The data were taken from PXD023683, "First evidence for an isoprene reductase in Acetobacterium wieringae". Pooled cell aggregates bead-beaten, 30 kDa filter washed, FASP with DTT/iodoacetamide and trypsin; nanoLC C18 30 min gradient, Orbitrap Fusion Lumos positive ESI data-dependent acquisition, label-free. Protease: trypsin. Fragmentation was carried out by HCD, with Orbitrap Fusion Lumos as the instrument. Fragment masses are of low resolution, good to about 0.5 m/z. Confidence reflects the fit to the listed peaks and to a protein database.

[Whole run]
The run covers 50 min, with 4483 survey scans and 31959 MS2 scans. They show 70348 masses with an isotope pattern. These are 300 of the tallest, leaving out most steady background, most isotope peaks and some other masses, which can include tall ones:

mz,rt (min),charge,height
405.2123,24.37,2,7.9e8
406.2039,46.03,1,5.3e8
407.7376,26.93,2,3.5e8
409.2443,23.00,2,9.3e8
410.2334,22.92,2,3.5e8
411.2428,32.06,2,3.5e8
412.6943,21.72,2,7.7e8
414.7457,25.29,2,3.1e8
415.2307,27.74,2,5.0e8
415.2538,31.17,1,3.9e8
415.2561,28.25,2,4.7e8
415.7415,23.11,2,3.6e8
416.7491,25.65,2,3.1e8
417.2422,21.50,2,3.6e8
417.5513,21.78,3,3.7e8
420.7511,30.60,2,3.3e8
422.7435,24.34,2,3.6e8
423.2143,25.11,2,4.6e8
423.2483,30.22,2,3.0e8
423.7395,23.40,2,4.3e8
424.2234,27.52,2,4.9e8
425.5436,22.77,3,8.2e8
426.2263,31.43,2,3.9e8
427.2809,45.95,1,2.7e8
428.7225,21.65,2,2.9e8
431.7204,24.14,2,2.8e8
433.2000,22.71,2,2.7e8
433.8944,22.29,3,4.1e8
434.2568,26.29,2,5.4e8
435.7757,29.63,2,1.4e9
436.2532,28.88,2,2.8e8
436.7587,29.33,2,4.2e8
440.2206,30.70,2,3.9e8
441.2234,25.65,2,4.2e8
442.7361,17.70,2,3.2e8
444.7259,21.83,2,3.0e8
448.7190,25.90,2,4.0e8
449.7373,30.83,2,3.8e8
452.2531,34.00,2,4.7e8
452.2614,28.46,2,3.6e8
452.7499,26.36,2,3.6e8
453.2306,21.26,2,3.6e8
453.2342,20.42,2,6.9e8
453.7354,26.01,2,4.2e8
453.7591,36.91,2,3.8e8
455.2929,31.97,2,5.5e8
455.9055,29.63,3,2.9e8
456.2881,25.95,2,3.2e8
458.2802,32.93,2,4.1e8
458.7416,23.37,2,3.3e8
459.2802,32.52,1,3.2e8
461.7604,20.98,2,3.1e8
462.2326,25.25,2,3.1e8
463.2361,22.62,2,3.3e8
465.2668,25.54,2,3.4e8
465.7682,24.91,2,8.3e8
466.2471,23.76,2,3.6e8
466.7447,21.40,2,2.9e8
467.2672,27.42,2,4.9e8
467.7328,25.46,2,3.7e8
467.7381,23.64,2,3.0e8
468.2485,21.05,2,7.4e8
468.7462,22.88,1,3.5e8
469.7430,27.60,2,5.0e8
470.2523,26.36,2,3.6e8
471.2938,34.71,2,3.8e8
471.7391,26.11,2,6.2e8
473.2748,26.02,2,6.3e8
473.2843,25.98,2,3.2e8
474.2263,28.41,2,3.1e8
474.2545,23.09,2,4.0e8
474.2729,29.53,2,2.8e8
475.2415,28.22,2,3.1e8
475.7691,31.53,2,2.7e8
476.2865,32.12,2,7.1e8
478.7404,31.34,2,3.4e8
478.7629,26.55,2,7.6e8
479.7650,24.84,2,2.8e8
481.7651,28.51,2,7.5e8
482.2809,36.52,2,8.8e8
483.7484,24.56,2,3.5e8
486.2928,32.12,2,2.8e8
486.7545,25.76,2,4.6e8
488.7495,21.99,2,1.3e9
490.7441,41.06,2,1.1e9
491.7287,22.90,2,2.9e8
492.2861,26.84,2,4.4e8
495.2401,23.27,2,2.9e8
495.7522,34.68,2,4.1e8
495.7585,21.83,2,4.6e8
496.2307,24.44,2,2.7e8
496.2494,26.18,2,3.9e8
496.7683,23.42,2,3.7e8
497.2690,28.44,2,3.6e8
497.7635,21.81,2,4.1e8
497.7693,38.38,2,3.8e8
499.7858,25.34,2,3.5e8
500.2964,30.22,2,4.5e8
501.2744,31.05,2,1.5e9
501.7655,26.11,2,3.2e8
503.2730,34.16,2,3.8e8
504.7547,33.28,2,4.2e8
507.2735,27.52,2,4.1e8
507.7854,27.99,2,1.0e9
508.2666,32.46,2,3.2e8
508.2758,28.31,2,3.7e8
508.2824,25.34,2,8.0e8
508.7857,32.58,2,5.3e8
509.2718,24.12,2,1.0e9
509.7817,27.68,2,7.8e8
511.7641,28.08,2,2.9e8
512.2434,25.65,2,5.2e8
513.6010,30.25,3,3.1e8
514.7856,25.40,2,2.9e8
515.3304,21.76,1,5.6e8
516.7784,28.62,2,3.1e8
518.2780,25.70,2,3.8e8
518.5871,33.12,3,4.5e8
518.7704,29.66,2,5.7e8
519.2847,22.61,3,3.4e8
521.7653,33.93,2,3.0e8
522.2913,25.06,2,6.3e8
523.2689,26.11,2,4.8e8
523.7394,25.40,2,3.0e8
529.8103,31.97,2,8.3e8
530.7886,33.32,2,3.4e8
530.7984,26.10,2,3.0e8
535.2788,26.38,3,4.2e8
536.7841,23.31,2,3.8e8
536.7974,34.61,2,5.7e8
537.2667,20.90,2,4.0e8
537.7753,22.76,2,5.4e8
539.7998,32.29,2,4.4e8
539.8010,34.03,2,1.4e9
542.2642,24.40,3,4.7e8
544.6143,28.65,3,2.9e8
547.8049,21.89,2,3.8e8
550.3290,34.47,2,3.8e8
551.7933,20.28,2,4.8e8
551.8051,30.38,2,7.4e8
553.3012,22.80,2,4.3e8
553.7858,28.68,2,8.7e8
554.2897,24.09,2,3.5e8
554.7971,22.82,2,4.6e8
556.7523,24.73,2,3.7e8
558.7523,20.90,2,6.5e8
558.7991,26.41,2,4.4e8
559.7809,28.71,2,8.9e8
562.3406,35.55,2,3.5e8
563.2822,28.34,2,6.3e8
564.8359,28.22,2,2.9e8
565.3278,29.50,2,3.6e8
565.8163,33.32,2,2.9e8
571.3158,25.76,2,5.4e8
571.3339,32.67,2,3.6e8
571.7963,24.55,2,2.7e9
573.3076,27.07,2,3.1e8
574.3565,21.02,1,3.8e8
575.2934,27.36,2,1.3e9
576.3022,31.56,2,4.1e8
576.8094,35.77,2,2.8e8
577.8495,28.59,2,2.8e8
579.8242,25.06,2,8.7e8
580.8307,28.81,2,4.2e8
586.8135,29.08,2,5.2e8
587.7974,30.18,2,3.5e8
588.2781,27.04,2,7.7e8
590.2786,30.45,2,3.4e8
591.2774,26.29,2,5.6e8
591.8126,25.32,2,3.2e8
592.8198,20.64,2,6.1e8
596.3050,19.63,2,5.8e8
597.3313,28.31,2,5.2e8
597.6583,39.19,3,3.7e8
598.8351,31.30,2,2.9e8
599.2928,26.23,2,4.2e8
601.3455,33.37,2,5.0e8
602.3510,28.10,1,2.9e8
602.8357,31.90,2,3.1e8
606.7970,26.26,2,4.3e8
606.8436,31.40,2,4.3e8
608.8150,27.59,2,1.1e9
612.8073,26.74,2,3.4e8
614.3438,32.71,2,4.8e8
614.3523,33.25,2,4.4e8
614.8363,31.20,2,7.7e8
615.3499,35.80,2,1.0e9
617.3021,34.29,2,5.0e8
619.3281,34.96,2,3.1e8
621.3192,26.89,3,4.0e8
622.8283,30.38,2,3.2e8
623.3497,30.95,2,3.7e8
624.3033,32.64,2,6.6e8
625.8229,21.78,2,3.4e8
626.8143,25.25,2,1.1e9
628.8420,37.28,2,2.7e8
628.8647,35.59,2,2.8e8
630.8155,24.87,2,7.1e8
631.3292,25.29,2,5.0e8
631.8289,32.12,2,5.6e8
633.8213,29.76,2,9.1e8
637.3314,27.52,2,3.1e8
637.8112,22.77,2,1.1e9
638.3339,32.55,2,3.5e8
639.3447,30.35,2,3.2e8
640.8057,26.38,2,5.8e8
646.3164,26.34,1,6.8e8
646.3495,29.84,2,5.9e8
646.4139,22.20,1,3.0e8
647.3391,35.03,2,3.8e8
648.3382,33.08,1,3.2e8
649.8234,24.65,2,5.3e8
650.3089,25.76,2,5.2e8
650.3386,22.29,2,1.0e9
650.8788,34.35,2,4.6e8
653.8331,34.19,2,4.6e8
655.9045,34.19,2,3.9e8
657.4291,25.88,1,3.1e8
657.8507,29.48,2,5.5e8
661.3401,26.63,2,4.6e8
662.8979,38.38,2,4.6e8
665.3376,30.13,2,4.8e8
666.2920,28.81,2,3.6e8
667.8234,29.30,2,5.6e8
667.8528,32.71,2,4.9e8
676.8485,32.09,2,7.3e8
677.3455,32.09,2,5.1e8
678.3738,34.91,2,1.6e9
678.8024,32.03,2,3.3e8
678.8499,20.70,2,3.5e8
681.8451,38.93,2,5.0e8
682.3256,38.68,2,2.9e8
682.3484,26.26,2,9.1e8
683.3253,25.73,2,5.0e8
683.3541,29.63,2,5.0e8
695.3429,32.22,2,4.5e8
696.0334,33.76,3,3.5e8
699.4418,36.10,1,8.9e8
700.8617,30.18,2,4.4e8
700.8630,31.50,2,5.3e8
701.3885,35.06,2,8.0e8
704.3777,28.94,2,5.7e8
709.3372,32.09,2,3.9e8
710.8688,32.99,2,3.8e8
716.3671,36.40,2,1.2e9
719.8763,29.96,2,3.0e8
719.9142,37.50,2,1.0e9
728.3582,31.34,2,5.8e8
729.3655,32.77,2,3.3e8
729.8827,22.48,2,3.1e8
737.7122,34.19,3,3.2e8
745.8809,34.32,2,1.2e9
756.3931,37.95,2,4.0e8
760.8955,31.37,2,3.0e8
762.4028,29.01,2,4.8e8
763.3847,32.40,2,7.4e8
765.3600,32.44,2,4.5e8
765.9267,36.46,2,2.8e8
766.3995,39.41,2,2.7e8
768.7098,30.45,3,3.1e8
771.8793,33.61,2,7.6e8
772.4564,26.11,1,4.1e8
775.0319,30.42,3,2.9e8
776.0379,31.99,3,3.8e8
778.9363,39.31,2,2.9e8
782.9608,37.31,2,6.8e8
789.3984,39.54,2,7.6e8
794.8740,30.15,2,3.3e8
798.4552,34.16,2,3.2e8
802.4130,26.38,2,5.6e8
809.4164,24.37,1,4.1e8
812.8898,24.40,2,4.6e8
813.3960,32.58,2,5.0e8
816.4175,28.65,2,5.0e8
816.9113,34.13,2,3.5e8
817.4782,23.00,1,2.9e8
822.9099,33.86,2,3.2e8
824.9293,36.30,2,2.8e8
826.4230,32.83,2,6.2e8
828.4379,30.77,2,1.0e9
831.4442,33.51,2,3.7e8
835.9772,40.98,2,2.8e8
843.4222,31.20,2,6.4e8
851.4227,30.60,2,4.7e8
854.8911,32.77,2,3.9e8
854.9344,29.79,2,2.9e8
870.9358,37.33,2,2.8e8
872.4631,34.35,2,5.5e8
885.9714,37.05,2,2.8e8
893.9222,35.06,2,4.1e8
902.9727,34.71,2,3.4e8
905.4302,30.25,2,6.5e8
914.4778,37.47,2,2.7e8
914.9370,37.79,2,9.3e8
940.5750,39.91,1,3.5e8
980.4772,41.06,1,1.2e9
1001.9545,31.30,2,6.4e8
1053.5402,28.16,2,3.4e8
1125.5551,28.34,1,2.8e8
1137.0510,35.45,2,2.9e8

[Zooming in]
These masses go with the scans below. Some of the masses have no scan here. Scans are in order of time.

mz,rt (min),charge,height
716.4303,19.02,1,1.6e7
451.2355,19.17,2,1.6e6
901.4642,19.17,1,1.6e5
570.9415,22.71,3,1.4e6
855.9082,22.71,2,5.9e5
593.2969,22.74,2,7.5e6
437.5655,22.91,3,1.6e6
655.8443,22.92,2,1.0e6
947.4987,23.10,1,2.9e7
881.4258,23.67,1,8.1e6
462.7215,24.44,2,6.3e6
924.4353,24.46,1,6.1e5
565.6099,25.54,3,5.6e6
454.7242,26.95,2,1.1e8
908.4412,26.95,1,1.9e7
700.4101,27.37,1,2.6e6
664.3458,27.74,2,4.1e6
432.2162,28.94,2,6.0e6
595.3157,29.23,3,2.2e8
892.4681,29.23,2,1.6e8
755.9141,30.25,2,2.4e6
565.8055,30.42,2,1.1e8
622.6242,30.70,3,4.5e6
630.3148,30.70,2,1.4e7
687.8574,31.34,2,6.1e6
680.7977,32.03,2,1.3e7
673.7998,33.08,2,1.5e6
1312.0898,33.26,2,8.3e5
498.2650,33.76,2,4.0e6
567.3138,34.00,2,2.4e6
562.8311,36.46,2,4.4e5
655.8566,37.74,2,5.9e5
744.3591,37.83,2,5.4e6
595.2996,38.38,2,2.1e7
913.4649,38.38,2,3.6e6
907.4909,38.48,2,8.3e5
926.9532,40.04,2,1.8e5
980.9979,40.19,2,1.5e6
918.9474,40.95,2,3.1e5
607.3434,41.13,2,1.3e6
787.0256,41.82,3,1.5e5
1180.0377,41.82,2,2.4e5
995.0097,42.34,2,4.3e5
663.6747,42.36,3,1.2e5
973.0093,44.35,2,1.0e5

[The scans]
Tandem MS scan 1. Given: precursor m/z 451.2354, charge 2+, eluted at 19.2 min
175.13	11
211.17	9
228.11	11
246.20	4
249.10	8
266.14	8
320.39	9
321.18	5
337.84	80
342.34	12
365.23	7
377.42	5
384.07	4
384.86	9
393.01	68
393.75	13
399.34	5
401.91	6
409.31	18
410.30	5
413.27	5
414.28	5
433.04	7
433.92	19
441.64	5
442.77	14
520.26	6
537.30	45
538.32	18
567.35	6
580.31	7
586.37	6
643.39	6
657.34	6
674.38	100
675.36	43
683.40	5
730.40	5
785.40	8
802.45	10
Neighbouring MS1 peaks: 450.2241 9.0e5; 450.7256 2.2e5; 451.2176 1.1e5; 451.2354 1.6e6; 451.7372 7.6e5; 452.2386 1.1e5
Assignments: 674.38 -> y5, 337.84 -> y5(2+), 537.30 -> y4, 675.36 -> y5 iso1, 409.31 -> y3, 538.32 -> y4 iso1, 175.13 -> y1, 228.11 -> b2, 802.45 -> y6, 211.17 -> b2-NH3, 785.40 -> y6-NH3, 365.23 -> b3, 657.34 -> y5-NH3, 401.91 -> y6(2+), 520.26 -> y4-NH3, 410.30 -> y3 iso1, 246.20 -> y2
Best candidate: VQHQYAR, probability 0.99

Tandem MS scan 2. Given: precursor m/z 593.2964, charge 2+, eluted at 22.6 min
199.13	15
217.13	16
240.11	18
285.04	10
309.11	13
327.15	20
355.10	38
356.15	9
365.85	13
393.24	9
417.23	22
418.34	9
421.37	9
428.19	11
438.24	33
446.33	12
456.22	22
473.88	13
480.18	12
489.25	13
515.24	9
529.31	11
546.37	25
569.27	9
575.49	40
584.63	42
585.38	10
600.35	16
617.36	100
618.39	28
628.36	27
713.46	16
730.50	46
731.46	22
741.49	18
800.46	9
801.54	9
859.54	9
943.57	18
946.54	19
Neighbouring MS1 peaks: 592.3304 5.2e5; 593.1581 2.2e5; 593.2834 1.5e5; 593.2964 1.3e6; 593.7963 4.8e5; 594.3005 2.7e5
Assignments: 617.36 -> y5, 730.50 -> y6, 584.63 -> precursor-H2O(2+), 438.24 -> b4-H2O, 618.39 -> y5 iso1, 546.37 -> y4, 456.22 -> b4, 417.23 -> y3, 731.46 -> y6 iso1, 327.15 -> b3, 946.54 -> y8, 240.11 -> b2, 713.46 -> y6-NH3, 600.35 -> y5-NH3, 365.85 -> y6(2+), 309.11 -> b3-H2O, 473.88 -> y8(2+), 428.19 -> a4, 529.31 -> y4-NH3, 569.27 -> b5, 859.54 -> y7
Best candidate: [Gln->pyro-Glu]-QQSEIAENRK, probability 0.99

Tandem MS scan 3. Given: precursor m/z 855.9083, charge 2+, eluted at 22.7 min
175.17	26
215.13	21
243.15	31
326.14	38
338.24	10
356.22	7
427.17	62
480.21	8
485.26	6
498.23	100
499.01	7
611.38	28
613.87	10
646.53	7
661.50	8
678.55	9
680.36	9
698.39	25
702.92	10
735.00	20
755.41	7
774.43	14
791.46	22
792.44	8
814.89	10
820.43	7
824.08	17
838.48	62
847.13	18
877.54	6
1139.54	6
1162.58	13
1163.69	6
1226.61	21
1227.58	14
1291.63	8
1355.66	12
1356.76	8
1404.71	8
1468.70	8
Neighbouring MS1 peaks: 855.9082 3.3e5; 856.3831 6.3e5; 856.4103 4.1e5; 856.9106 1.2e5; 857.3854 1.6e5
Assignments: 243.15 -> b2, 791.46 -> y13(2+), 215.13 -> a2, 1226.61 -> y10, 735.00 -> y12(2+), 847.13 -> precursor-H2O(2+), 1227.58 -> y10 iso1, 1355.66 -> y11, 613.87 -> y10(2+), 338.24 -> b3-H2O, 678.55 -> y11(2+), 1356.76 -> y11 iso1, 661.50 -> y5, 1468.70 -> y12, 1291.63 -> b11-NH3, 356.22 -> b3, 877.54 -> y7, 1139.54 -> y9, 485.26 -> b4
Best candidate: EILESDM[Oxidation]TDEEKKK, probability 0.99

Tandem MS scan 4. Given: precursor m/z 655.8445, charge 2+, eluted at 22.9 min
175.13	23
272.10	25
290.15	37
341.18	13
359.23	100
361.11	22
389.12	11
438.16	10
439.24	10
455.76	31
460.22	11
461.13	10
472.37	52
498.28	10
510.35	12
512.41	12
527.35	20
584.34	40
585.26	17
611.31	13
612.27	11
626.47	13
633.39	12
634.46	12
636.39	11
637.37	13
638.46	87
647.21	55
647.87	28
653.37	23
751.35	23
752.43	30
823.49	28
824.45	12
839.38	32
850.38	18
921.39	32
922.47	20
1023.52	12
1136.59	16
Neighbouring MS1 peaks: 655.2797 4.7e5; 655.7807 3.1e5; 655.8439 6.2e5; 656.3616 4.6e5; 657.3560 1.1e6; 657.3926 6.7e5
Assignments: 359.23 -> a3, 647.21 -> precursor-H2O(2+), 472.37 -> y4, 839.38 -> b7, 455.76 -> b8(2+), 175.13 -> y1, 527.35 -> y9(2+), 1136.59 -> b10, 512.41 -> b9(2+), 1023.52 -> b9
Best candidate: RTEAEHDAIIR, probability 0.95

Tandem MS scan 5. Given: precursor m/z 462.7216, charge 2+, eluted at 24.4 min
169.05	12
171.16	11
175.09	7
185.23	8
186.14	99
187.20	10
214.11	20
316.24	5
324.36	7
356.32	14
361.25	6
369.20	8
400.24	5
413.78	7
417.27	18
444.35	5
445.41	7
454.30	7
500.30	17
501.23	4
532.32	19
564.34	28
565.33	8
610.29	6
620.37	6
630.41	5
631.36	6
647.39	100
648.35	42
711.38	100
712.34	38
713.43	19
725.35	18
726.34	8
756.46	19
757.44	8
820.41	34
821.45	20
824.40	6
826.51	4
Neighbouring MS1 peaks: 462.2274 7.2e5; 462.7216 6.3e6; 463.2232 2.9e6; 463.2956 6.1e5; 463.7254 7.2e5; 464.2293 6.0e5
Assignments: 711.38 -> y5, 186.14 -> a2, 712.34 -> y5 iso1, 564.34 -> y4, 214.11 -> b2, 417.27 -> y3, 356.32 -> y5(2+), 565.33 -> y4 iso1, 175.09 -> y1, 361.25 -> b3, 400.24 -> y3-NH3
Best candidate: NVFM[Oxidation]NQR, probability 0.95

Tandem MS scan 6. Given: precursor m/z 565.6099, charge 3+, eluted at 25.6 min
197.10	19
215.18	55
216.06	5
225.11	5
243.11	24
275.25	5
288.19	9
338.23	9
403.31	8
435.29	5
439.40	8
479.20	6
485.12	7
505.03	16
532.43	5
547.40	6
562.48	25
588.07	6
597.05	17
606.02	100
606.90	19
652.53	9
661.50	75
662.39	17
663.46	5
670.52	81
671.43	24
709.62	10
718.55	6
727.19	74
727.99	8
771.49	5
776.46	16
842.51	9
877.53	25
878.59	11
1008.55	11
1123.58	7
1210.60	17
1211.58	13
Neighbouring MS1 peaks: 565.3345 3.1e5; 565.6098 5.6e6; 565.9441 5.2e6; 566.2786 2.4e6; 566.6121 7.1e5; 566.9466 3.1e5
Against scan 3, the neutral mass is about 15.99 Da lighter. Shared peaks include scan 3's b2, y5 and y7. Moved by the same mass, divided by the ion's charge: that scan's y9 to 1123.58, y10 to 1210.60, y10(2+) to 606.02, y11(2+) to 670.52, y12(2+) to 727.19.
Assignments: 606.02 -> y10(2+), 670.52 -> y11(2+), 661.50 -> y5, 727.19 -> y12(2+), 215.18 -> a2, 877.53 -> y7, 562.48 -> y9(2+), 243.11 -> b2, 662.39 -> y5 iso1, 1210.60 -> y10, 597.05 -> y10-H2O(2+), 505.03 -> y8(2+), 776.46 -> y6, 1211.58 -> y10 iso1, 1008.55 -> y8, 878.59 -> y7 iso1, 338.23 -> b3-H2O, 439.40 -> y7(2+), 403.31 -> y3, 1123.58 -> y9, 225.11 -> b2-H2O, 532.43 -> y4, 275.25 -> y2
Best candidate: EILESDMTDEEKKK, probability 0.99

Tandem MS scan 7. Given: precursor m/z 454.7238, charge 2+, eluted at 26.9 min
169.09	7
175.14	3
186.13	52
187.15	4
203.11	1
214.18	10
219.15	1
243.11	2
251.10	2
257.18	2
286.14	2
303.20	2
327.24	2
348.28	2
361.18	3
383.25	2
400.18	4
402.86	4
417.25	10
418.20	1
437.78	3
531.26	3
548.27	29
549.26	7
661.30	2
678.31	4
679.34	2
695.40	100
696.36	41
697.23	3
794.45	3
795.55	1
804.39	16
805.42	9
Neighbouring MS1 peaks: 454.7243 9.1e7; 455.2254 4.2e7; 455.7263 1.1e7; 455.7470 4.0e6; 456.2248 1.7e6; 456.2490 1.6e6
Compared with scan 5, this peptide measures about 16.00 Da lighter. The peaks in common include scan 5's b2, b3, y1 and y3. Shifted by that mass: that scan's y4 to 548.27, y5 to 695.40.
Assignments: 695.40 -> y5, 186.13 -> a2, 696.36 -> y5 iso1, 548.27 -> y4, 417.25 -> y3, 214.18 -> b2, 549.26 -> y4 iso1, 678.31 -> y5-NH3, 400.18 -> y3-NH3, 175.14 -> y1, 361.18 -> b3, 531.26 -> y4-NH3, 794.45 -> y6, 303.20 -> y2, 679.34 -> y5-NH3 iso1, 418.20 -> y3 iso1, 795.55 -> y6 iso1
Best candidate: NVFMNQR, probability 0.99

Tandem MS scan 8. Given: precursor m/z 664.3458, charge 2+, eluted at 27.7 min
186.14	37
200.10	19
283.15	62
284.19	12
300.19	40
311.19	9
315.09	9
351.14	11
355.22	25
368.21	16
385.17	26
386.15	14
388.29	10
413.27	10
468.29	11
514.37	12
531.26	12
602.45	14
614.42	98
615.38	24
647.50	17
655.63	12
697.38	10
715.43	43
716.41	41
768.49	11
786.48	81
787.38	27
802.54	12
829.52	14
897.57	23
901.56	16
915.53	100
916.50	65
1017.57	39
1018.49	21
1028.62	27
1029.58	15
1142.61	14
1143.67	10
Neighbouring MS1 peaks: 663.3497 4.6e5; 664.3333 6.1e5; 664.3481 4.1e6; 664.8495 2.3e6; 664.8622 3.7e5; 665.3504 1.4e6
Assignments: 915.53 -> y8, 614.42 -> y5, 786.48 -> y7, 916.50 -> y8 iso1, 283.15 -> b3-NH3, 715.43 -> y6, 300.19 -> b3, 186.14 -> b2, 787.38 -> y7 iso1, 1028.62 -> y9, 615.38 -> y5 iso1, 897.57 -> y8-H2O, 1029.58 -> y9 iso1, 1142.61 -> y10, 514.37 -> a5, 655.63 -> precursor-H2O(2+), 768.49 -> y7-H2O, 388.29 -> y3, 413.27 -> b4, 1143.67 -> y10 iso1, 697.38 -> b7-NH3 or y6-H2O
Best candidate: ANNLEATPEQLK, probability 0.99

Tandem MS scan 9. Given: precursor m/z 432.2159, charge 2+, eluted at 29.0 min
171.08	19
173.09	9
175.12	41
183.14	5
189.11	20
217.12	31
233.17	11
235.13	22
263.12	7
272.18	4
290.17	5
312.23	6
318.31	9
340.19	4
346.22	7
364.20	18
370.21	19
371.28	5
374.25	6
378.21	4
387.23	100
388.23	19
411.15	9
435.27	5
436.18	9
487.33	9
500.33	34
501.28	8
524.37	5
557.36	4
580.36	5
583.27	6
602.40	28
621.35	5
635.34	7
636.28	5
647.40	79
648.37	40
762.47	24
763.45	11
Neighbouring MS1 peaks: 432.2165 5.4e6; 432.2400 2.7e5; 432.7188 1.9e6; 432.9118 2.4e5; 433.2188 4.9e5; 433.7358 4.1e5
Assignments: none made
Best candidate: none found

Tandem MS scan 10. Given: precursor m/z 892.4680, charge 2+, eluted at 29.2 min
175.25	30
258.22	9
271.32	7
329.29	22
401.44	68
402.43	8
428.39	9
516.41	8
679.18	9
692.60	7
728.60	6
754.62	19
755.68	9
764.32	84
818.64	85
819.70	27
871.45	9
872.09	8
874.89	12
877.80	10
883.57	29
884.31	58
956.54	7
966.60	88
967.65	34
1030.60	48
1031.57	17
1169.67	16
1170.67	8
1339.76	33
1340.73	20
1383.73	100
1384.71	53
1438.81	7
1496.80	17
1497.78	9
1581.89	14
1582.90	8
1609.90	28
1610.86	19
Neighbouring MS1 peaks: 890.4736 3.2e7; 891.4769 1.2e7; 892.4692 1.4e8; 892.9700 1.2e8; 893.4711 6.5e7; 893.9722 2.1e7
Assignments: 1383.73 -> b14, 966.60 -> b10, 818.64 -> y7, 764.32 -> y14(2+), 401.44 -> y3, 1384.71 -> b14 iso1, 1030.60 -> y9, 967.65 -> b10 iso1, 1339.76 -> y12-NH3, 175.25 -> y1, 883.57 -> precursor-H2O(2+), 1609.90 -> b16, 819.70 -> y7 iso1, 329.29 -> b4, 1340.73 -> y12-NH3 iso1, 754.62 -> b8, 1610.86 -> b16 iso1, 1031.57 -> y9 iso1, 1496.80 -> b15, 1169.67 -> y10-NH3, 1581.89 -> a16, 1497.78 -> b15 iso1, 258.22 -> b3, 428.39 -> b5, 755.68 -> b8 iso1, 679.18 -> y12(2+), 1170.67 -> y10-NH3 iso1, 402.43 -> y3 iso1, 516.41 -> y4, 271.32 -> y2-NH3, 692.60 -> b14(2+), 1438.81 -> y13-NH3, 728.60 -> y13(2+)
Best candidate: GAEAVGIRPDSQSDIIR, probability 0.99

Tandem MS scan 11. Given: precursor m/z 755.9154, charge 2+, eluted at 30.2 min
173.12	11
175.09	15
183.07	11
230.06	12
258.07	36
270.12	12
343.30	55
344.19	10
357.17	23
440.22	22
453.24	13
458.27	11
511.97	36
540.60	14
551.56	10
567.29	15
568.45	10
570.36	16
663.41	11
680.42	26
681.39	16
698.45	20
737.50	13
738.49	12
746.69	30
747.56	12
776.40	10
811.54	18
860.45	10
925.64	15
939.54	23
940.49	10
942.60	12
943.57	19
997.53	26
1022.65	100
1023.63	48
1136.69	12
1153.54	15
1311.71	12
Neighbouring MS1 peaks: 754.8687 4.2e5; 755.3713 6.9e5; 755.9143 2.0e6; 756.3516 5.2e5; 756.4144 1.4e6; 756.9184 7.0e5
Assignments: 1022.65 -> y9, 343.30 -> y3, 1023.63 -> y9 iso1, 511.97 -> y9(2+), 746.69 -> precursor-H2O(2+), 680.42 -> y6-H2O, 357.17 -> b4-H2O, 698.45 -> y6, 811.54 -> y7, 570.36 -> y5, 925.64 -> y8, 1136.69 -> y10, 270.12 -> b3-H2O, 183.07 -> b2-H2O, 173.12 -> a2
Best candidate: LSSSNPNLQNIPVK, probability 0.99

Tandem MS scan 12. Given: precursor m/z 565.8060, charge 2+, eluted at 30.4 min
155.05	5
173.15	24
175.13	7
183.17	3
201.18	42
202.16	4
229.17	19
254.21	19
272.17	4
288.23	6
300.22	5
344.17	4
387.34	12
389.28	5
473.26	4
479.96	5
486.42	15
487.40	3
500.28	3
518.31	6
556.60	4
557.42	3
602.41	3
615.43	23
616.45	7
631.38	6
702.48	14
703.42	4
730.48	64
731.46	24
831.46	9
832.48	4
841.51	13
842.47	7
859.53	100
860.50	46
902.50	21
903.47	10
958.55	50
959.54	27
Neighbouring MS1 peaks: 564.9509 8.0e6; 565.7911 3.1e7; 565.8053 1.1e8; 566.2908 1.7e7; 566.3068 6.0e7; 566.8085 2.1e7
Assignments: 859.53 -> y7, 730.48 -> y6, 958.55 -> y8, 860.50 -> y7 iso1, 959.54 -> y8 iso1, 173.15 -> b2, 731.46 -> y6 iso1, 615.43 -> y5, 254.21 -> b3-H2O, 486.42 -> y4, 841.51 -> y7-H2O, 387.34 -> y3, 175.13 -> y1, 616.45 -> y5 iso1, 288.23 -> y2, 155.05 -> b2-H2O, 479.96 -> y8(2+), 272.17 -> b3, 487.40 -> y4 iso1
Best candidate: ATVEDEVVLR, probability 0.99

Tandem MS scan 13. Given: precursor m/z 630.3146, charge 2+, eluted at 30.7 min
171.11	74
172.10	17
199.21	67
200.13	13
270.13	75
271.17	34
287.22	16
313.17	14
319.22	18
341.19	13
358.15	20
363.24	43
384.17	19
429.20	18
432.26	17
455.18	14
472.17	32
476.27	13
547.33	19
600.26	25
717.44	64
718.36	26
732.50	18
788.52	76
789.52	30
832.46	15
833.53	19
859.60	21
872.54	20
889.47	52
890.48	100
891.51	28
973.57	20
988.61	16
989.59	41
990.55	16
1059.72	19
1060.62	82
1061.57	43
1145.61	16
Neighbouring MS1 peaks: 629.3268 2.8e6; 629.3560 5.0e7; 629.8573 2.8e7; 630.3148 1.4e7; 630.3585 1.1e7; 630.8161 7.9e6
Assignments: 788.52 -> y8, 717.44 -> y7, 363.24 -> y3, 472.17 -> b5, 789.52 -> y8 iso1, 718.36 -> y7 iso1, 600.26 -> b7, 859.60 -> y9, 973.57 -> y10, 547.33 -> y5, 384.17 -> b4-NH3, 172.10 -> b2, 1145.61 -> y12, 287.22 -> b3, 455.18 -> b5-NH3, 476.27 -> y4
Best candidate: [Carbamyl]-AGDNAAGLAISEK, probability 0.65

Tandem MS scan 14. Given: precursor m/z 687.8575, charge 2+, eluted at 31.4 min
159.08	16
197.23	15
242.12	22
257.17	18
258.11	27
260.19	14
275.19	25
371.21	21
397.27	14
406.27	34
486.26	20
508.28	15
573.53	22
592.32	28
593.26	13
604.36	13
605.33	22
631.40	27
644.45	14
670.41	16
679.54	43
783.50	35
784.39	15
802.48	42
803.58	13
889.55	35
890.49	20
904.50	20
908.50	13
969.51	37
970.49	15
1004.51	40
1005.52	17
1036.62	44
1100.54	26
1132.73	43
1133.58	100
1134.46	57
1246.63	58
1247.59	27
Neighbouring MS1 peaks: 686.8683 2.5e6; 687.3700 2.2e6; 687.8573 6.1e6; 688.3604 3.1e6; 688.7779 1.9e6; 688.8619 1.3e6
Assignments: 1133.58 -> y9, 1246.63 -> y10, 1134.46 -> y9 iso1, 802.48 -> y6, 1004.51 -> y8, 969.51 -> b8, 889.55 -> y7, 783.50 -> b7, 406.27 -> y3, 592.32 -> y4, 1247.59 -> y10 iso1, 258.11 -> y2-NH3, 1100.54 -> b9, 275.19 -> y2, 242.12 -> b2, 371.21 -> b3, 486.26 -> b4, 890.49 -> y7 iso1, 257.17 -> y2-H2O, 1005.52 -> y8 iso1, 670.41 -> b6, 159.08 -> immonium W, 784.39 -> b7 iso1, 970.49 -> b8 iso1, 803.58 -> y6 iso1, 593.26 -> y4 iso1
Best candidate: KIEDSPLWMQK, probability 0.99

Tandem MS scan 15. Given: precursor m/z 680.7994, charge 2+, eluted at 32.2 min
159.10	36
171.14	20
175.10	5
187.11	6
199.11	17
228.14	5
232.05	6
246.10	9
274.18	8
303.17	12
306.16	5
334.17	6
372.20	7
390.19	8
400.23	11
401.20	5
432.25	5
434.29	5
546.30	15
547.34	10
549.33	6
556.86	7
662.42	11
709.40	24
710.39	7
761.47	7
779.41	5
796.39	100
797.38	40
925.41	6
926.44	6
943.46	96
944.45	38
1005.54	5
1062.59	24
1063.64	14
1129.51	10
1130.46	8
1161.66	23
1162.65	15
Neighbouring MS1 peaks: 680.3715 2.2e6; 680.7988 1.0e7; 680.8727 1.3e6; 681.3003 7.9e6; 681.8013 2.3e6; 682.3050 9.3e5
Assignments: 796.39 -> y6, 943.46 -> y7, 797.38 -> y6 iso1, 944.45 -> y7 iso1, 159.10 -> immonium W, 709.40 -> y5, 546.30 -> y4, 303.17 -> y2, 400.23 -> b4-H2O, 1129.51 -> y8, 1130.46 -> y8 iso1, 390.19 -> a4, 710.39 -> y5 iso1, 926.44 -> y7-NH3, 232.05 -> b3, 925.41 -> y7-H2O, 175.10 -> y1, 432.25 -> y3, 779.41 -> y6-NH3
Best candidate: SGSWFSYNEQR, probability 0.99

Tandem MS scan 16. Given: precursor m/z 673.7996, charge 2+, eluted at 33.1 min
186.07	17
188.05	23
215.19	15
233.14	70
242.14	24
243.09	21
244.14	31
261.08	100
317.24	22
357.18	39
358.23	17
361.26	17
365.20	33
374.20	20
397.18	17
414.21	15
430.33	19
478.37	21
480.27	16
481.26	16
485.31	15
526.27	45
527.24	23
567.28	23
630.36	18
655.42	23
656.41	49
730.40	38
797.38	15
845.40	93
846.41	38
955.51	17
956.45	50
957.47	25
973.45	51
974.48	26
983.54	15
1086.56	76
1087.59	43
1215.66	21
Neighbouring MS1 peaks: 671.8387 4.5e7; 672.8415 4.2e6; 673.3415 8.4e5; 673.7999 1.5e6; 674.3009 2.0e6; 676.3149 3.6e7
Assignments: 261.08 -> b2, 845.40 -> y7, 1086.56 -> y9, 233.14 -> a2, 973.45 -> y8, 956.45 -> y8-NH3, 1087.59 -> y9 iso1, 730.40 -> y6, 846.41 -> y7 iso1, 365.20 -> y3, 974.48 -> y8 iso1, 957.47 -> y8-NH3 iso1, 567.28 -> y5, 1215.66 -> y10, 478.37 -> y8-H2O(2+), 374.20 -> b3, 955.51 -> y8-H2O, 480.27 -> y4, 485.31 -> b4-NH3, 414.21 -> y7-H2O(2+)
Best candidate: MELQDYSDFAK, probability 0.99

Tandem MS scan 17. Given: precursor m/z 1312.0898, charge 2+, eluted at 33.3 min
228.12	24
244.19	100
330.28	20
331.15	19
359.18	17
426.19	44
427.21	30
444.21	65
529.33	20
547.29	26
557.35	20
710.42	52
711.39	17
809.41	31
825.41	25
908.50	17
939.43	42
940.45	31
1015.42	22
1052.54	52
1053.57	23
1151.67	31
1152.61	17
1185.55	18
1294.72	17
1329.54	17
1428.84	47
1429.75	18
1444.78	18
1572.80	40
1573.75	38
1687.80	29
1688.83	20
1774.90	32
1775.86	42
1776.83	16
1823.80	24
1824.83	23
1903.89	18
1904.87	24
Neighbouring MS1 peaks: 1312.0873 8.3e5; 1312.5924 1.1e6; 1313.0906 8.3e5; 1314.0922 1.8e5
Assignments: 244.19 -> y2, 444.21 -> b4, 1052.54 -> y9, 710.42 -> y6, 1428.84 -> y13, 426.19 -> b4-H2O, 939.43 -> y8, 1775.86 -> y17 iso1, 1572.80 -> y15, 1573.75 -> y15 iso1, 1774.90 -> y17, 940.45 -> y8 iso1, 1151.67 -> y10, 1687.80 -> y16, 547.29 -> y5, 825.41 -> y7, 1904.87 -> y18 iso1, 228.12 -> b2, 1053.57 -> y9 iso1, 529.33 -> a5 or y5-H2O, 1688.83 -> y16 iso1, 557.35 -> b5, 1903.89 -> y18, 1429.75 -> y13 iso1, 711.39 -> y6 iso1, 359.18 -> y3, 908.50 -> a8, 1152.61 -> y10 iso1
Best candidate: LNSEIYESDGSGGYVLNDYSTDPK, probability 0.99

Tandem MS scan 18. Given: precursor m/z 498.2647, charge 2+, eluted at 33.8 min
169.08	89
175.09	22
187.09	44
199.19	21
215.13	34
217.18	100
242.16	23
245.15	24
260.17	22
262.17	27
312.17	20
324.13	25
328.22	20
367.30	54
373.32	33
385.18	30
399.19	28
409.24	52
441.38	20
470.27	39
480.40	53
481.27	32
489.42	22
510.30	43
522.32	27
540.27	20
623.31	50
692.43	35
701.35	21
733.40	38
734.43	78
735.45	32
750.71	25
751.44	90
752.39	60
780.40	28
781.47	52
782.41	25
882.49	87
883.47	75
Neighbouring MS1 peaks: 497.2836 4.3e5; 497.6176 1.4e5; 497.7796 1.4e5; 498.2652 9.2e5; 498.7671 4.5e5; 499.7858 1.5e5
Assignments: 217.18 -> a2, 751.44 -> y6, 882.49 -> y7, 734.43 -> b6, 409.24 -> y3, 623.31 -> y5, 510.30 -> y4, 373.32 -> b3, 735.45 -> b6 iso1, 262.17 -> y2, 245.15 -> b2, 489.42 -> precursor-H2O(2+), 312.17 -> y5(2+)
Best candidate: LMQLTFDK, probability 0.95

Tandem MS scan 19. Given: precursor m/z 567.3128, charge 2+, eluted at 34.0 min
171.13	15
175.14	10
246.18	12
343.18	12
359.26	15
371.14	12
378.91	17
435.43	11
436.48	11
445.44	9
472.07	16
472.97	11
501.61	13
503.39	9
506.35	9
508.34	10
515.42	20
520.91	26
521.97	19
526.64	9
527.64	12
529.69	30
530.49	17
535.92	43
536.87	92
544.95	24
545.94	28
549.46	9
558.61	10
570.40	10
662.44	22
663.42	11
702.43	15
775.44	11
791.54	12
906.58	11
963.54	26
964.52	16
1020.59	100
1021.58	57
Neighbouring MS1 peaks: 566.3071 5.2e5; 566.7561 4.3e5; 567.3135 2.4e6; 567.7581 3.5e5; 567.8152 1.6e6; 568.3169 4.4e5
Assignments: 1020.59 -> y10, 1021.58 -> y10 iso1, 963.54 -> y9, 662.44 -> y6, 515.42 -> y5, 472.07 -> b5, 964.52 -> y9 iso1, 359.26 -> y3, 171.13 -> b2, 343.18 -> b4, 246.18 -> y2, 791.54 -> y7, 775.44 -> b8, 663.42 -> y6 iso1, 906.58 -> y8, 558.61 -> precursor-H2O(2+)
Best candidate: IGGDEFGVIVK, probability 0.99

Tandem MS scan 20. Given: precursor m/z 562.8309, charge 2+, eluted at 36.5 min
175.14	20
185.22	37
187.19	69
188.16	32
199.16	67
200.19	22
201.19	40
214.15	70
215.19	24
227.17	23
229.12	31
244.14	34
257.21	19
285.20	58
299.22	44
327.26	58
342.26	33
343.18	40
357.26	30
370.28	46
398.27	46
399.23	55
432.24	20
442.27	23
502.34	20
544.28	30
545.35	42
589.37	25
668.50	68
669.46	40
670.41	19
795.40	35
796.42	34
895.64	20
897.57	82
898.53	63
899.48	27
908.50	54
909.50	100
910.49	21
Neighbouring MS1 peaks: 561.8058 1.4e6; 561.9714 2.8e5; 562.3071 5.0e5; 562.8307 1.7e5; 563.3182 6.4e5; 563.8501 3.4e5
Assignments: 199.16 -> a2, 898.53 -> y8, 244.14 -> y2, 342.26 -> b3, 899.48 -> y8 iso1, 442.27 -> y4, 227.17 -> b2
Best candidate: LIDILN[Deamidated]PTPK, probability 0.45

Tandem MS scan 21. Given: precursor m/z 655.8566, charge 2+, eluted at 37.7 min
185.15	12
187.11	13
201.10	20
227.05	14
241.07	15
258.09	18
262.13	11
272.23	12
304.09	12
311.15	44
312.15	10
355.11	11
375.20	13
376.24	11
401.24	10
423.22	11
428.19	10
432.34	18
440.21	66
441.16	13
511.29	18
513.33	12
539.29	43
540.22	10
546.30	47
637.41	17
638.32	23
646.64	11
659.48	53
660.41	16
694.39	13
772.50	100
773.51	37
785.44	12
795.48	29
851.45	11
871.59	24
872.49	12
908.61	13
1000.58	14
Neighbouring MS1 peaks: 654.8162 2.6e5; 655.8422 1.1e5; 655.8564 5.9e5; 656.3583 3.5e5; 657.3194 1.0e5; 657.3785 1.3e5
Assignments: 772.50 -> y7, 440.21 -> b4, 659.48 -> y6, 546.30 -> y5, 311.15 -> b3, 539.29 -> b5, 773.51 -> y7 iso1, 871.59 -> y8, 432.34 -> y4, 511.29 -> a5, 660.41 -> y6 iso1, 1000.58 -> y9, 375.20 -> y3, 441.16 -> b4 iso1, 872.49 -> y8 iso1, 423.22 -> b4-NH3, 851.45 -> a8, 262.13 -> y2, 540.22 -> b5 iso1
Best candidate: [Gln->pyro-Glu]-QAQEVLINGLSR, probability 0.99

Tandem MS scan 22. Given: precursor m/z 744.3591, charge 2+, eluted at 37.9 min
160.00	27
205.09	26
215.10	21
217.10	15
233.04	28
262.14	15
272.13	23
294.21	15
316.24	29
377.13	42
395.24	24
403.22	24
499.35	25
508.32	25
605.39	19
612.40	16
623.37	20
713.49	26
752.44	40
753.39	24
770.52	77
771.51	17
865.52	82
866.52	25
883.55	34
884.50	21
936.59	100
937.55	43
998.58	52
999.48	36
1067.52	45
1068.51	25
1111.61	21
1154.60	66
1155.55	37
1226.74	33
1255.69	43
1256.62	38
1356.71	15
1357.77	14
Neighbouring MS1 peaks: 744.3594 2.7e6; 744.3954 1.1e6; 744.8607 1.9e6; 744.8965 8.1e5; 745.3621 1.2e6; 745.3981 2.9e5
Assignments: 936.59 -> y8, 865.52 -> y7, 1154.60 -> y10, 1067.52 -> y9, 937.55 -> y8 iso1, 1255.69 -> y11, 377.13 -> y6(2+), 752.44 -> y6, 1256.62 -> y11 iso1, 1155.55 -> y10 iso1, 316.24 -> b3-H2O, 233.04 -> b2, 205.09 -> a2, 508.32 -> y4, 1068.51 -> y9 iso1, 866.52 -> y7 iso1, 753.39 -> y6 iso1, 395.24 -> y3, 403.22 -> b4-H2O, 215.10 -> b2-H2O, 623.37 -> y5, 605.39 -> y5-H2O or b6-H2O, 1356.71 -> y12, 294.21 -> y2, 1357.77 -> y12 iso1
Best candidate: MTTSMALEDLTFK, probability 0.99

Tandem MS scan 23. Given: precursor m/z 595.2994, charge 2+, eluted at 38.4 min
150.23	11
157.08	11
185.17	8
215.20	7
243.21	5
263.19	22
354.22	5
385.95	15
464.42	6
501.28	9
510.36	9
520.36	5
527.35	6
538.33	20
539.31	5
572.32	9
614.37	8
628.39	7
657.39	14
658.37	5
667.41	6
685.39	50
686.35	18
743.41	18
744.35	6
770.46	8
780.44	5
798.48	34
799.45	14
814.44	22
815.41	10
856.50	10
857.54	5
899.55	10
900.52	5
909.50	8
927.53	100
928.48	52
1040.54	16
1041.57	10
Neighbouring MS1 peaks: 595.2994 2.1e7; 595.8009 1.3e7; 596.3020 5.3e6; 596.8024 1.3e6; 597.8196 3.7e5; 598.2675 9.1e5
Assignments: 927.53 -> b8, 928.48 -> b8 iso1, 685.39 -> b6, 798.48 -> b7, 263.19 -> y2, 538.33 -> b5, 686.35 -> b6 iso1, 1040.54 -> b9, 657.39 -> a6, 799.45 -> b7 iso1, 157.08 -> a2, 150.23 -> y1, 1041.57 -> b9 iso1, 899.55 -> a8, 510.36 -> a5, 770.46 -> a7, 185.17 -> b2, 909.50 -> b8-H2O, 667.41 -> b6-H2O, 464.42 -> b8(2+), 539.31 -> b5 iso1, 780.44 -> b7-H2O, 520.36 -> b5-H2O
Best candidate: LADTHFIELM, probability 0.99

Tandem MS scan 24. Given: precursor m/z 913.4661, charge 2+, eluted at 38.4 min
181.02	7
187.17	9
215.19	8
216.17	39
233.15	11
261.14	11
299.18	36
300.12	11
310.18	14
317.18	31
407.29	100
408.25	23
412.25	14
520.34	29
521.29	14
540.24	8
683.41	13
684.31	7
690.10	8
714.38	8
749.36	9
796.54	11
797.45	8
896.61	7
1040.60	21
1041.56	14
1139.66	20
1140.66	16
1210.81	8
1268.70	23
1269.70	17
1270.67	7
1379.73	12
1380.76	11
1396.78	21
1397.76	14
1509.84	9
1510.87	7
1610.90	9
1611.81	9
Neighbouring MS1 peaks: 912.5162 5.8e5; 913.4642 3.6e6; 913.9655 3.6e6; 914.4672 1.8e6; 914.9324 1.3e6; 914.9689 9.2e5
Assignments: 407.29 -> y3, 216.17 -> b2, 299.18 -> b3-H2O, 317.18 -> b3, 520.34 -> y4, 408.25 -> y3 iso1, 1268.70 -> y10, 1040.60 -> y8, 1396.78 -> y11, 1139.66 -> y9, 1269.70 -> y10 iso1, 1140.66 -> y9 iso1, 1397.76 -> y11 iso1, 412.25 -> b4-H2O, 1041.56 -> y8 iso1, 310.18 -> y2, 683.41 -> y5, 1379.73 -> y11-NH3, 1380.76 -> y11-NH3 iso1, 796.54 -> y6, 1509.84 -> y12, 1611.81 -> y13 iso1, 1610.90 -> y13, 690.10 -> y11-H2O(2+), 540.24 -> b5-H2O, 1510.87 -> y12 iso1, 684.31 -> y5 iso1
Best candidate: SQTLQEVEDLYLPYK, probability 0.99

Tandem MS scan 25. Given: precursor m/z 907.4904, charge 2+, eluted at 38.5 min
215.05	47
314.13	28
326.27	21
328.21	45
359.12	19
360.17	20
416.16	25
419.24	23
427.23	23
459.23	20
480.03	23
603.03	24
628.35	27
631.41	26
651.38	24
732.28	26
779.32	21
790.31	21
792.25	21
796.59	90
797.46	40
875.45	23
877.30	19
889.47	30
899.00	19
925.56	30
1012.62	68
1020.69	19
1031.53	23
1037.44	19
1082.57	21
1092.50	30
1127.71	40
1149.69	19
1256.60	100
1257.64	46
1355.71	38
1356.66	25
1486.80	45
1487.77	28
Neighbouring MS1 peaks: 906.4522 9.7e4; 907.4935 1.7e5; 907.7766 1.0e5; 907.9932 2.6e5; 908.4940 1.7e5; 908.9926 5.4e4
Assignments: 1256.60 -> y11, 796.59 -> y7, 1012.62 -> y9, 215.05 -> b2, 1257.64 -> y11 iso1, 1486.80 -> y13, 328.21 -> b3, 797.46 -> y7 iso1, 1127.71 -> y10, 1355.71 -> y12, 889.47 -> b8, 925.56 -> y8, 1487.77 -> y13 iso1, 628.35 -> y5, 416.16 -> y3, 1356.66 -> y12 iso1, 459.23 -> b4
Best candidate: TLLMVEDSEPAVIQIR, probability 0.99

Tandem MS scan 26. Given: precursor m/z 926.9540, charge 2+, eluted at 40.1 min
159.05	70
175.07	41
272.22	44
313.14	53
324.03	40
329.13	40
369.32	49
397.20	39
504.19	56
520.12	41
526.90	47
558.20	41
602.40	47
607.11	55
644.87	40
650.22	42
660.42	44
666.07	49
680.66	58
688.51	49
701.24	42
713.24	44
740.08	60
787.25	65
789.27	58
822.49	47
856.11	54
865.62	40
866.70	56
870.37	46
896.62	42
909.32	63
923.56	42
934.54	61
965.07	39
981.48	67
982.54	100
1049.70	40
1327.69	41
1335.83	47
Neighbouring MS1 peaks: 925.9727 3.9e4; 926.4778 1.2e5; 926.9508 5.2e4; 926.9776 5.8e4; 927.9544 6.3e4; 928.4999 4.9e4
Assignments: none made
Best candidate: not identified

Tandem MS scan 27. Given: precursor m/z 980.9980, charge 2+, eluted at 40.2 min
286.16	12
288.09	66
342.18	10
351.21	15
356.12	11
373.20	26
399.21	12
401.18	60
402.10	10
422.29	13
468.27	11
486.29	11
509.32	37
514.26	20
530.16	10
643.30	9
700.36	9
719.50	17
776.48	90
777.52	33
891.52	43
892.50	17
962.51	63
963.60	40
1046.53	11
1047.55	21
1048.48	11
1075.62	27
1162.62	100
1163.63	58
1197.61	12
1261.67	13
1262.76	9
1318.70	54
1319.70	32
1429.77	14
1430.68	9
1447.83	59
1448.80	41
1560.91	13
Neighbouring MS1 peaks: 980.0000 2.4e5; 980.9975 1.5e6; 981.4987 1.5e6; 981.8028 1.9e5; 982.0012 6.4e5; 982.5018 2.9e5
Assignments: 1162.62 -> y12, 776.48 -> y8, 288.09 -> b3, 962.51 -> y10, 401.18 -> b4, 1447.83 -> y15, 1163.63 -> y12 iso1, 1318.70 -> y14, 891.52 -> y9, 1448.80 -> y15 iso1, 963.60 -> y10 iso1, 509.32 -> y5, 777.52 -> y8 iso1, 1319.70 -> y14 iso1, 1075.62 -> y11, 373.20 -> a4, 514.26 -> b5, 892.50 -> y9 iso1, 719.50 -> y7, 351.21 -> y3, 1429.77 -> y15-H2O, 422.29 -> y4, 1261.67 -> y13, 1560.91 -> y16, 486.29 -> a5, 402.10 -> b4 iso1, 700.36 -> b7, 1430.68 -> y15-H2O iso1, 1262.76 -> y13 iso1, 643.30 -> b6
Best candidate: N[Deamidated]GDLIEGVSLADGPISAGFK, probability 0.90

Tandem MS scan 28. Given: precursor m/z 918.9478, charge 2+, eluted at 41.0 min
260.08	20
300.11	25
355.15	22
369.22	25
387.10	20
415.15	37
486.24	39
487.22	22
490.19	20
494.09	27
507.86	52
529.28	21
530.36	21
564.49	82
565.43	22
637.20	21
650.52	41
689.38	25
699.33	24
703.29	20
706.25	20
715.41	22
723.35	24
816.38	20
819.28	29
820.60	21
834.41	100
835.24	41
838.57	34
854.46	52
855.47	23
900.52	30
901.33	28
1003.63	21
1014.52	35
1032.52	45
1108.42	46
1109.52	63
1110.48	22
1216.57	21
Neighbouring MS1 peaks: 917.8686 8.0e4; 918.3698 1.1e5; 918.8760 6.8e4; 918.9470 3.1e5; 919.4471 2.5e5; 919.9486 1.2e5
Assignments: 834.41 -> b8, 1032.52 -> b10, 835.24 -> b8 iso1, 486.24 -> b5, 1014.52 -> b10-H2O, 369.22 -> b4-H2O, 1003.63 -> y10, 1216.57 -> b12, 260.08 -> y3, 387.10 -> b4, 706.25 -> b7, 816.38 -> b8-H2O
Best candidate: MPSAVGYQPTLATEMGAL, probability 0.90

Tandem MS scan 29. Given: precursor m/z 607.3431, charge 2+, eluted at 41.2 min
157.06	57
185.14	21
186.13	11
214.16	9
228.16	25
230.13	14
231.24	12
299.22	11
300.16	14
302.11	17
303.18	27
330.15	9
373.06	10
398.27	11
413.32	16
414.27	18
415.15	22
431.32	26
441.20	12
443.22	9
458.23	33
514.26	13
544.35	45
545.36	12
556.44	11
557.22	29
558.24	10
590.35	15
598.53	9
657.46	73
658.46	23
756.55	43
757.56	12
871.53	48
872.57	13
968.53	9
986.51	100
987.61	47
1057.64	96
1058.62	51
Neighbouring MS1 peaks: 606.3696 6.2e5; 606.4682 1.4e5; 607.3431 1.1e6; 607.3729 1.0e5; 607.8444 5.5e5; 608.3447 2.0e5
Assignments: 986.51 -> y9, 1057.64 -> y10, 657.46 -> y6, 157.06 -> b1, 1058.62 -> y10 iso1, 871.53 -> y8, 987.61 -> y9 iso1, 544.35 -> y5, 756.55 -> y7, 458.23 -> b4, 557.22 -> b5, 303.18 -> y3, 431.32 -> y4, 228.16 -> b2, 658.46 -> y6 iso1, 414.27 -> y4-NH3, 413.32 -> y4-H2O, 872.57 -> y8 iso1, 757.56 -> y7 iso1, 545.36 -> y5 iso1, 441.20 -> b4-NH3, 558.24 -> b5 iso1, 968.53 -> b9, 598.53 -> precursor-H2O(2+)
Best candidate: [Carbamyl]-LADDVLLQGVK, probability 0.85

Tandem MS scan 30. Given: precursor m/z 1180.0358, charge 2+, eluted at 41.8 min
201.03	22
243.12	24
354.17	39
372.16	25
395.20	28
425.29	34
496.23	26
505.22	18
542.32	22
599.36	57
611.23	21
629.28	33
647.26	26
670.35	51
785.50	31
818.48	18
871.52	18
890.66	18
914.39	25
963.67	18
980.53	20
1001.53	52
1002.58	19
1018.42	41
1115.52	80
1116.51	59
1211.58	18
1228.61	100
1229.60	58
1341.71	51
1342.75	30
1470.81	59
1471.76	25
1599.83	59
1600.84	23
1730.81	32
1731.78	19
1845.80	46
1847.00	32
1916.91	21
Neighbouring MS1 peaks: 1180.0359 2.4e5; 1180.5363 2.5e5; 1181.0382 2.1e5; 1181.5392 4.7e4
Assignments: 1228.61 -> y11, 1115.52 -> y10, 1599.83 -> y14, 1116.51 -> y10 iso1, 1470.81 -> y13, 1229.60 -> y11 iso1, 599.36 -> y5, 1001.53 -> y9, 1341.71 -> y12, 670.35 -> y6, 1845.80 -> y16, 1018.42 -> b9, 354.17 -> b3-H2O, 425.29 -> b4-H2O, 629.28 -> b6, 1730.81 -> y15, 785.50 -> y7, 1342.75 -> y12 iso1, 395.20 -> y3, 496.23 -> b5-H2O, 372.16 -> b3, 1471.76 -> y13 iso1, 914.39 -> y8, 243.12 -> b2, 1600.84 -> y14 iso1, 542.32 -> y4, 1916.91 -> y17, 611.23 -> b6-H2O, 1731.78 -> y15 iso1, 1002.58 -> y9 iso1, 871.52 -> b8-H2O, 1211.58 -> y11-NH3
Best candidate: ELEAADMEEILNSEDAGFFTK, probability 0.99

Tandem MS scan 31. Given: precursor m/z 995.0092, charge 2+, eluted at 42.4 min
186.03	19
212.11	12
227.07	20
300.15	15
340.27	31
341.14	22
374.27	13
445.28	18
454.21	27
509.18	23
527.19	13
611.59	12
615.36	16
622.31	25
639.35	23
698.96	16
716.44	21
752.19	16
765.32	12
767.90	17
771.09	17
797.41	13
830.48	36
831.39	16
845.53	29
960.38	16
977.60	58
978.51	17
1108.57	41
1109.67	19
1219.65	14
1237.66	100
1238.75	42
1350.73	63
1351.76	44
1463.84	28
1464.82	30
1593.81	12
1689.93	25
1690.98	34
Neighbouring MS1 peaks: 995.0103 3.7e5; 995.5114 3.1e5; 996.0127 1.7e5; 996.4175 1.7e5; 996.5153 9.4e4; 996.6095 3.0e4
Assignments: 1237.66 -> y11, 1350.73 -> y12, 977.60 -> y9, 1351.76 -> y12 iso1, 1238.75 -> y11 iso1, 1108.57 -> y10, 830.48 -> y8, 1464.82 -> y13 iso1, 845.53 -> y15(2+), 1463.84 -> y13, 622.31 -> b6-NH3, 1689.93 -> y15, 509.18 -> b5-NH3, 639.35 -> b6, 716.44 -> y7, 1109.67 -> y10 iso1, 186.03 -> b2, 445.28 -> y4, 978.51 -> y9 iso1, 615.36 -> y6, 831.39 -> y8 iso1, 300.15 -> b3, 1219.65 -> y11-H2O, 374.27 -> y3, 797.41 -> y14(2+)
Best candidate: GQNPELIEMFNTGLANLK, probability 0.99

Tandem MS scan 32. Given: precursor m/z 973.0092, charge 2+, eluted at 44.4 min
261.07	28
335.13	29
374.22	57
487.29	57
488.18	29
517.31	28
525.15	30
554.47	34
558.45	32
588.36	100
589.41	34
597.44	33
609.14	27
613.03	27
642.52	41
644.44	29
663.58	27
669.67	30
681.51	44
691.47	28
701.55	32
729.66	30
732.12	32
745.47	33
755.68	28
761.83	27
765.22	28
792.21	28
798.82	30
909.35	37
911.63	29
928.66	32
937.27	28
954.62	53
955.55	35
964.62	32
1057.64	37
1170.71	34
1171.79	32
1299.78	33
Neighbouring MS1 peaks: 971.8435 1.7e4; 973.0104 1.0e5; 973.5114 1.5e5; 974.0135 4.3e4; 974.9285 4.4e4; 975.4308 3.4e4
Assignments: 588.36 -> y5, 487.29 -> y4, 374.22 -> y3, 1057.64 -> y9, 589.41 -> y5 iso1, 1170.71 -> y10, 1299.78 -> y11, 701.55 -> y6, 517.31 -> b5, 261.07 -> y2
Best candidate: SSLNDEELDQLITLLNK, probability 0.99

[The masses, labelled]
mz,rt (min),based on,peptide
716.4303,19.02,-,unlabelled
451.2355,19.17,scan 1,VQHQYAR
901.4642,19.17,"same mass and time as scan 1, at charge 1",VQHQYAR
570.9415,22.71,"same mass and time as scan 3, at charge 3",EILESDM[Oxidation]TDEEKKK
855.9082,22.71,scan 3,EILESDM[Oxidation]TDEEKKK
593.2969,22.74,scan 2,[Gln->pyro-Glu]-QQSEIAENRK
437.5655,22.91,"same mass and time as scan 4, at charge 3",RTEAEHDAIIR
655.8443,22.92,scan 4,RTEAEHDAIIR
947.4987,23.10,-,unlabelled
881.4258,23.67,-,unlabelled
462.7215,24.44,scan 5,NVFM[Oxidation]NQR
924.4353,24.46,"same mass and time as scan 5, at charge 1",NVFM[Oxidation]NQR
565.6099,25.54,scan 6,EILESDMTDEEKKK
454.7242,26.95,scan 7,NVFMNQR
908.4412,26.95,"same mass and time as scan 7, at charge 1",NVFMNQR
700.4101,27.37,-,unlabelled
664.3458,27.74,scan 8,ANNLEATPEQLK
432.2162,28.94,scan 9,unlabelled
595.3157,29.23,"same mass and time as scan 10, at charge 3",GAEAVGIRPDSQSDIIR
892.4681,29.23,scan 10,GAEAVGIRPDSQSDIIR
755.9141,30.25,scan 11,LSSSNPNLQNIPVK
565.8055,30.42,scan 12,ATVEDEVVLR
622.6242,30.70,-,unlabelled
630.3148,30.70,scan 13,[Carbamyl]-AGDNAAGLAISEK (uncertain)
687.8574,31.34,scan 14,KIEDSPLWMQK
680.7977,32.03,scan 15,SGSWFSYNEQR
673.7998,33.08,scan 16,MELQDYSDFAK
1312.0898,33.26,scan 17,LNSEIYESDGSGGYVLNDYSTDPK
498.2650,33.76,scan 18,LMQLTFDK
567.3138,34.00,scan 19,IGGDEFGVIVK
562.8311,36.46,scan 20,LIDILN[Deamidated]PTPK (only a guess)
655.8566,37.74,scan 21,[Gln->pyro-Glu]-QAQEVLINGLSR
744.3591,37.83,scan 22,MTTSMALEDLTFK
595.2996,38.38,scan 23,LADTHFIELM
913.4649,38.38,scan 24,SQTLQEVEDLYLPYK
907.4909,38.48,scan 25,TLLMVEDSEPAVIQIR
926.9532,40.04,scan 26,unlabelled
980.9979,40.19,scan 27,N[Deamidated]GDLIEGVSLADGPISAGFK
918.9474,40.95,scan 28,MPSAVGYQPTLATEMGAL
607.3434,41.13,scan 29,[Carbamyl]-LADDVLLQGVK
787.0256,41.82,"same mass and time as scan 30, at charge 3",ELEAADMEEILNSEDAGFFTK
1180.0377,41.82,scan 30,ELEAADMEEILNSEDAGFFTK
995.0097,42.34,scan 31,GQNPELIEMFNTGLANLK
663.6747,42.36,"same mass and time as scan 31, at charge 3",GQNPELIEMFNTGLANLK
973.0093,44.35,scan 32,SSLNDEELDQLITLLNK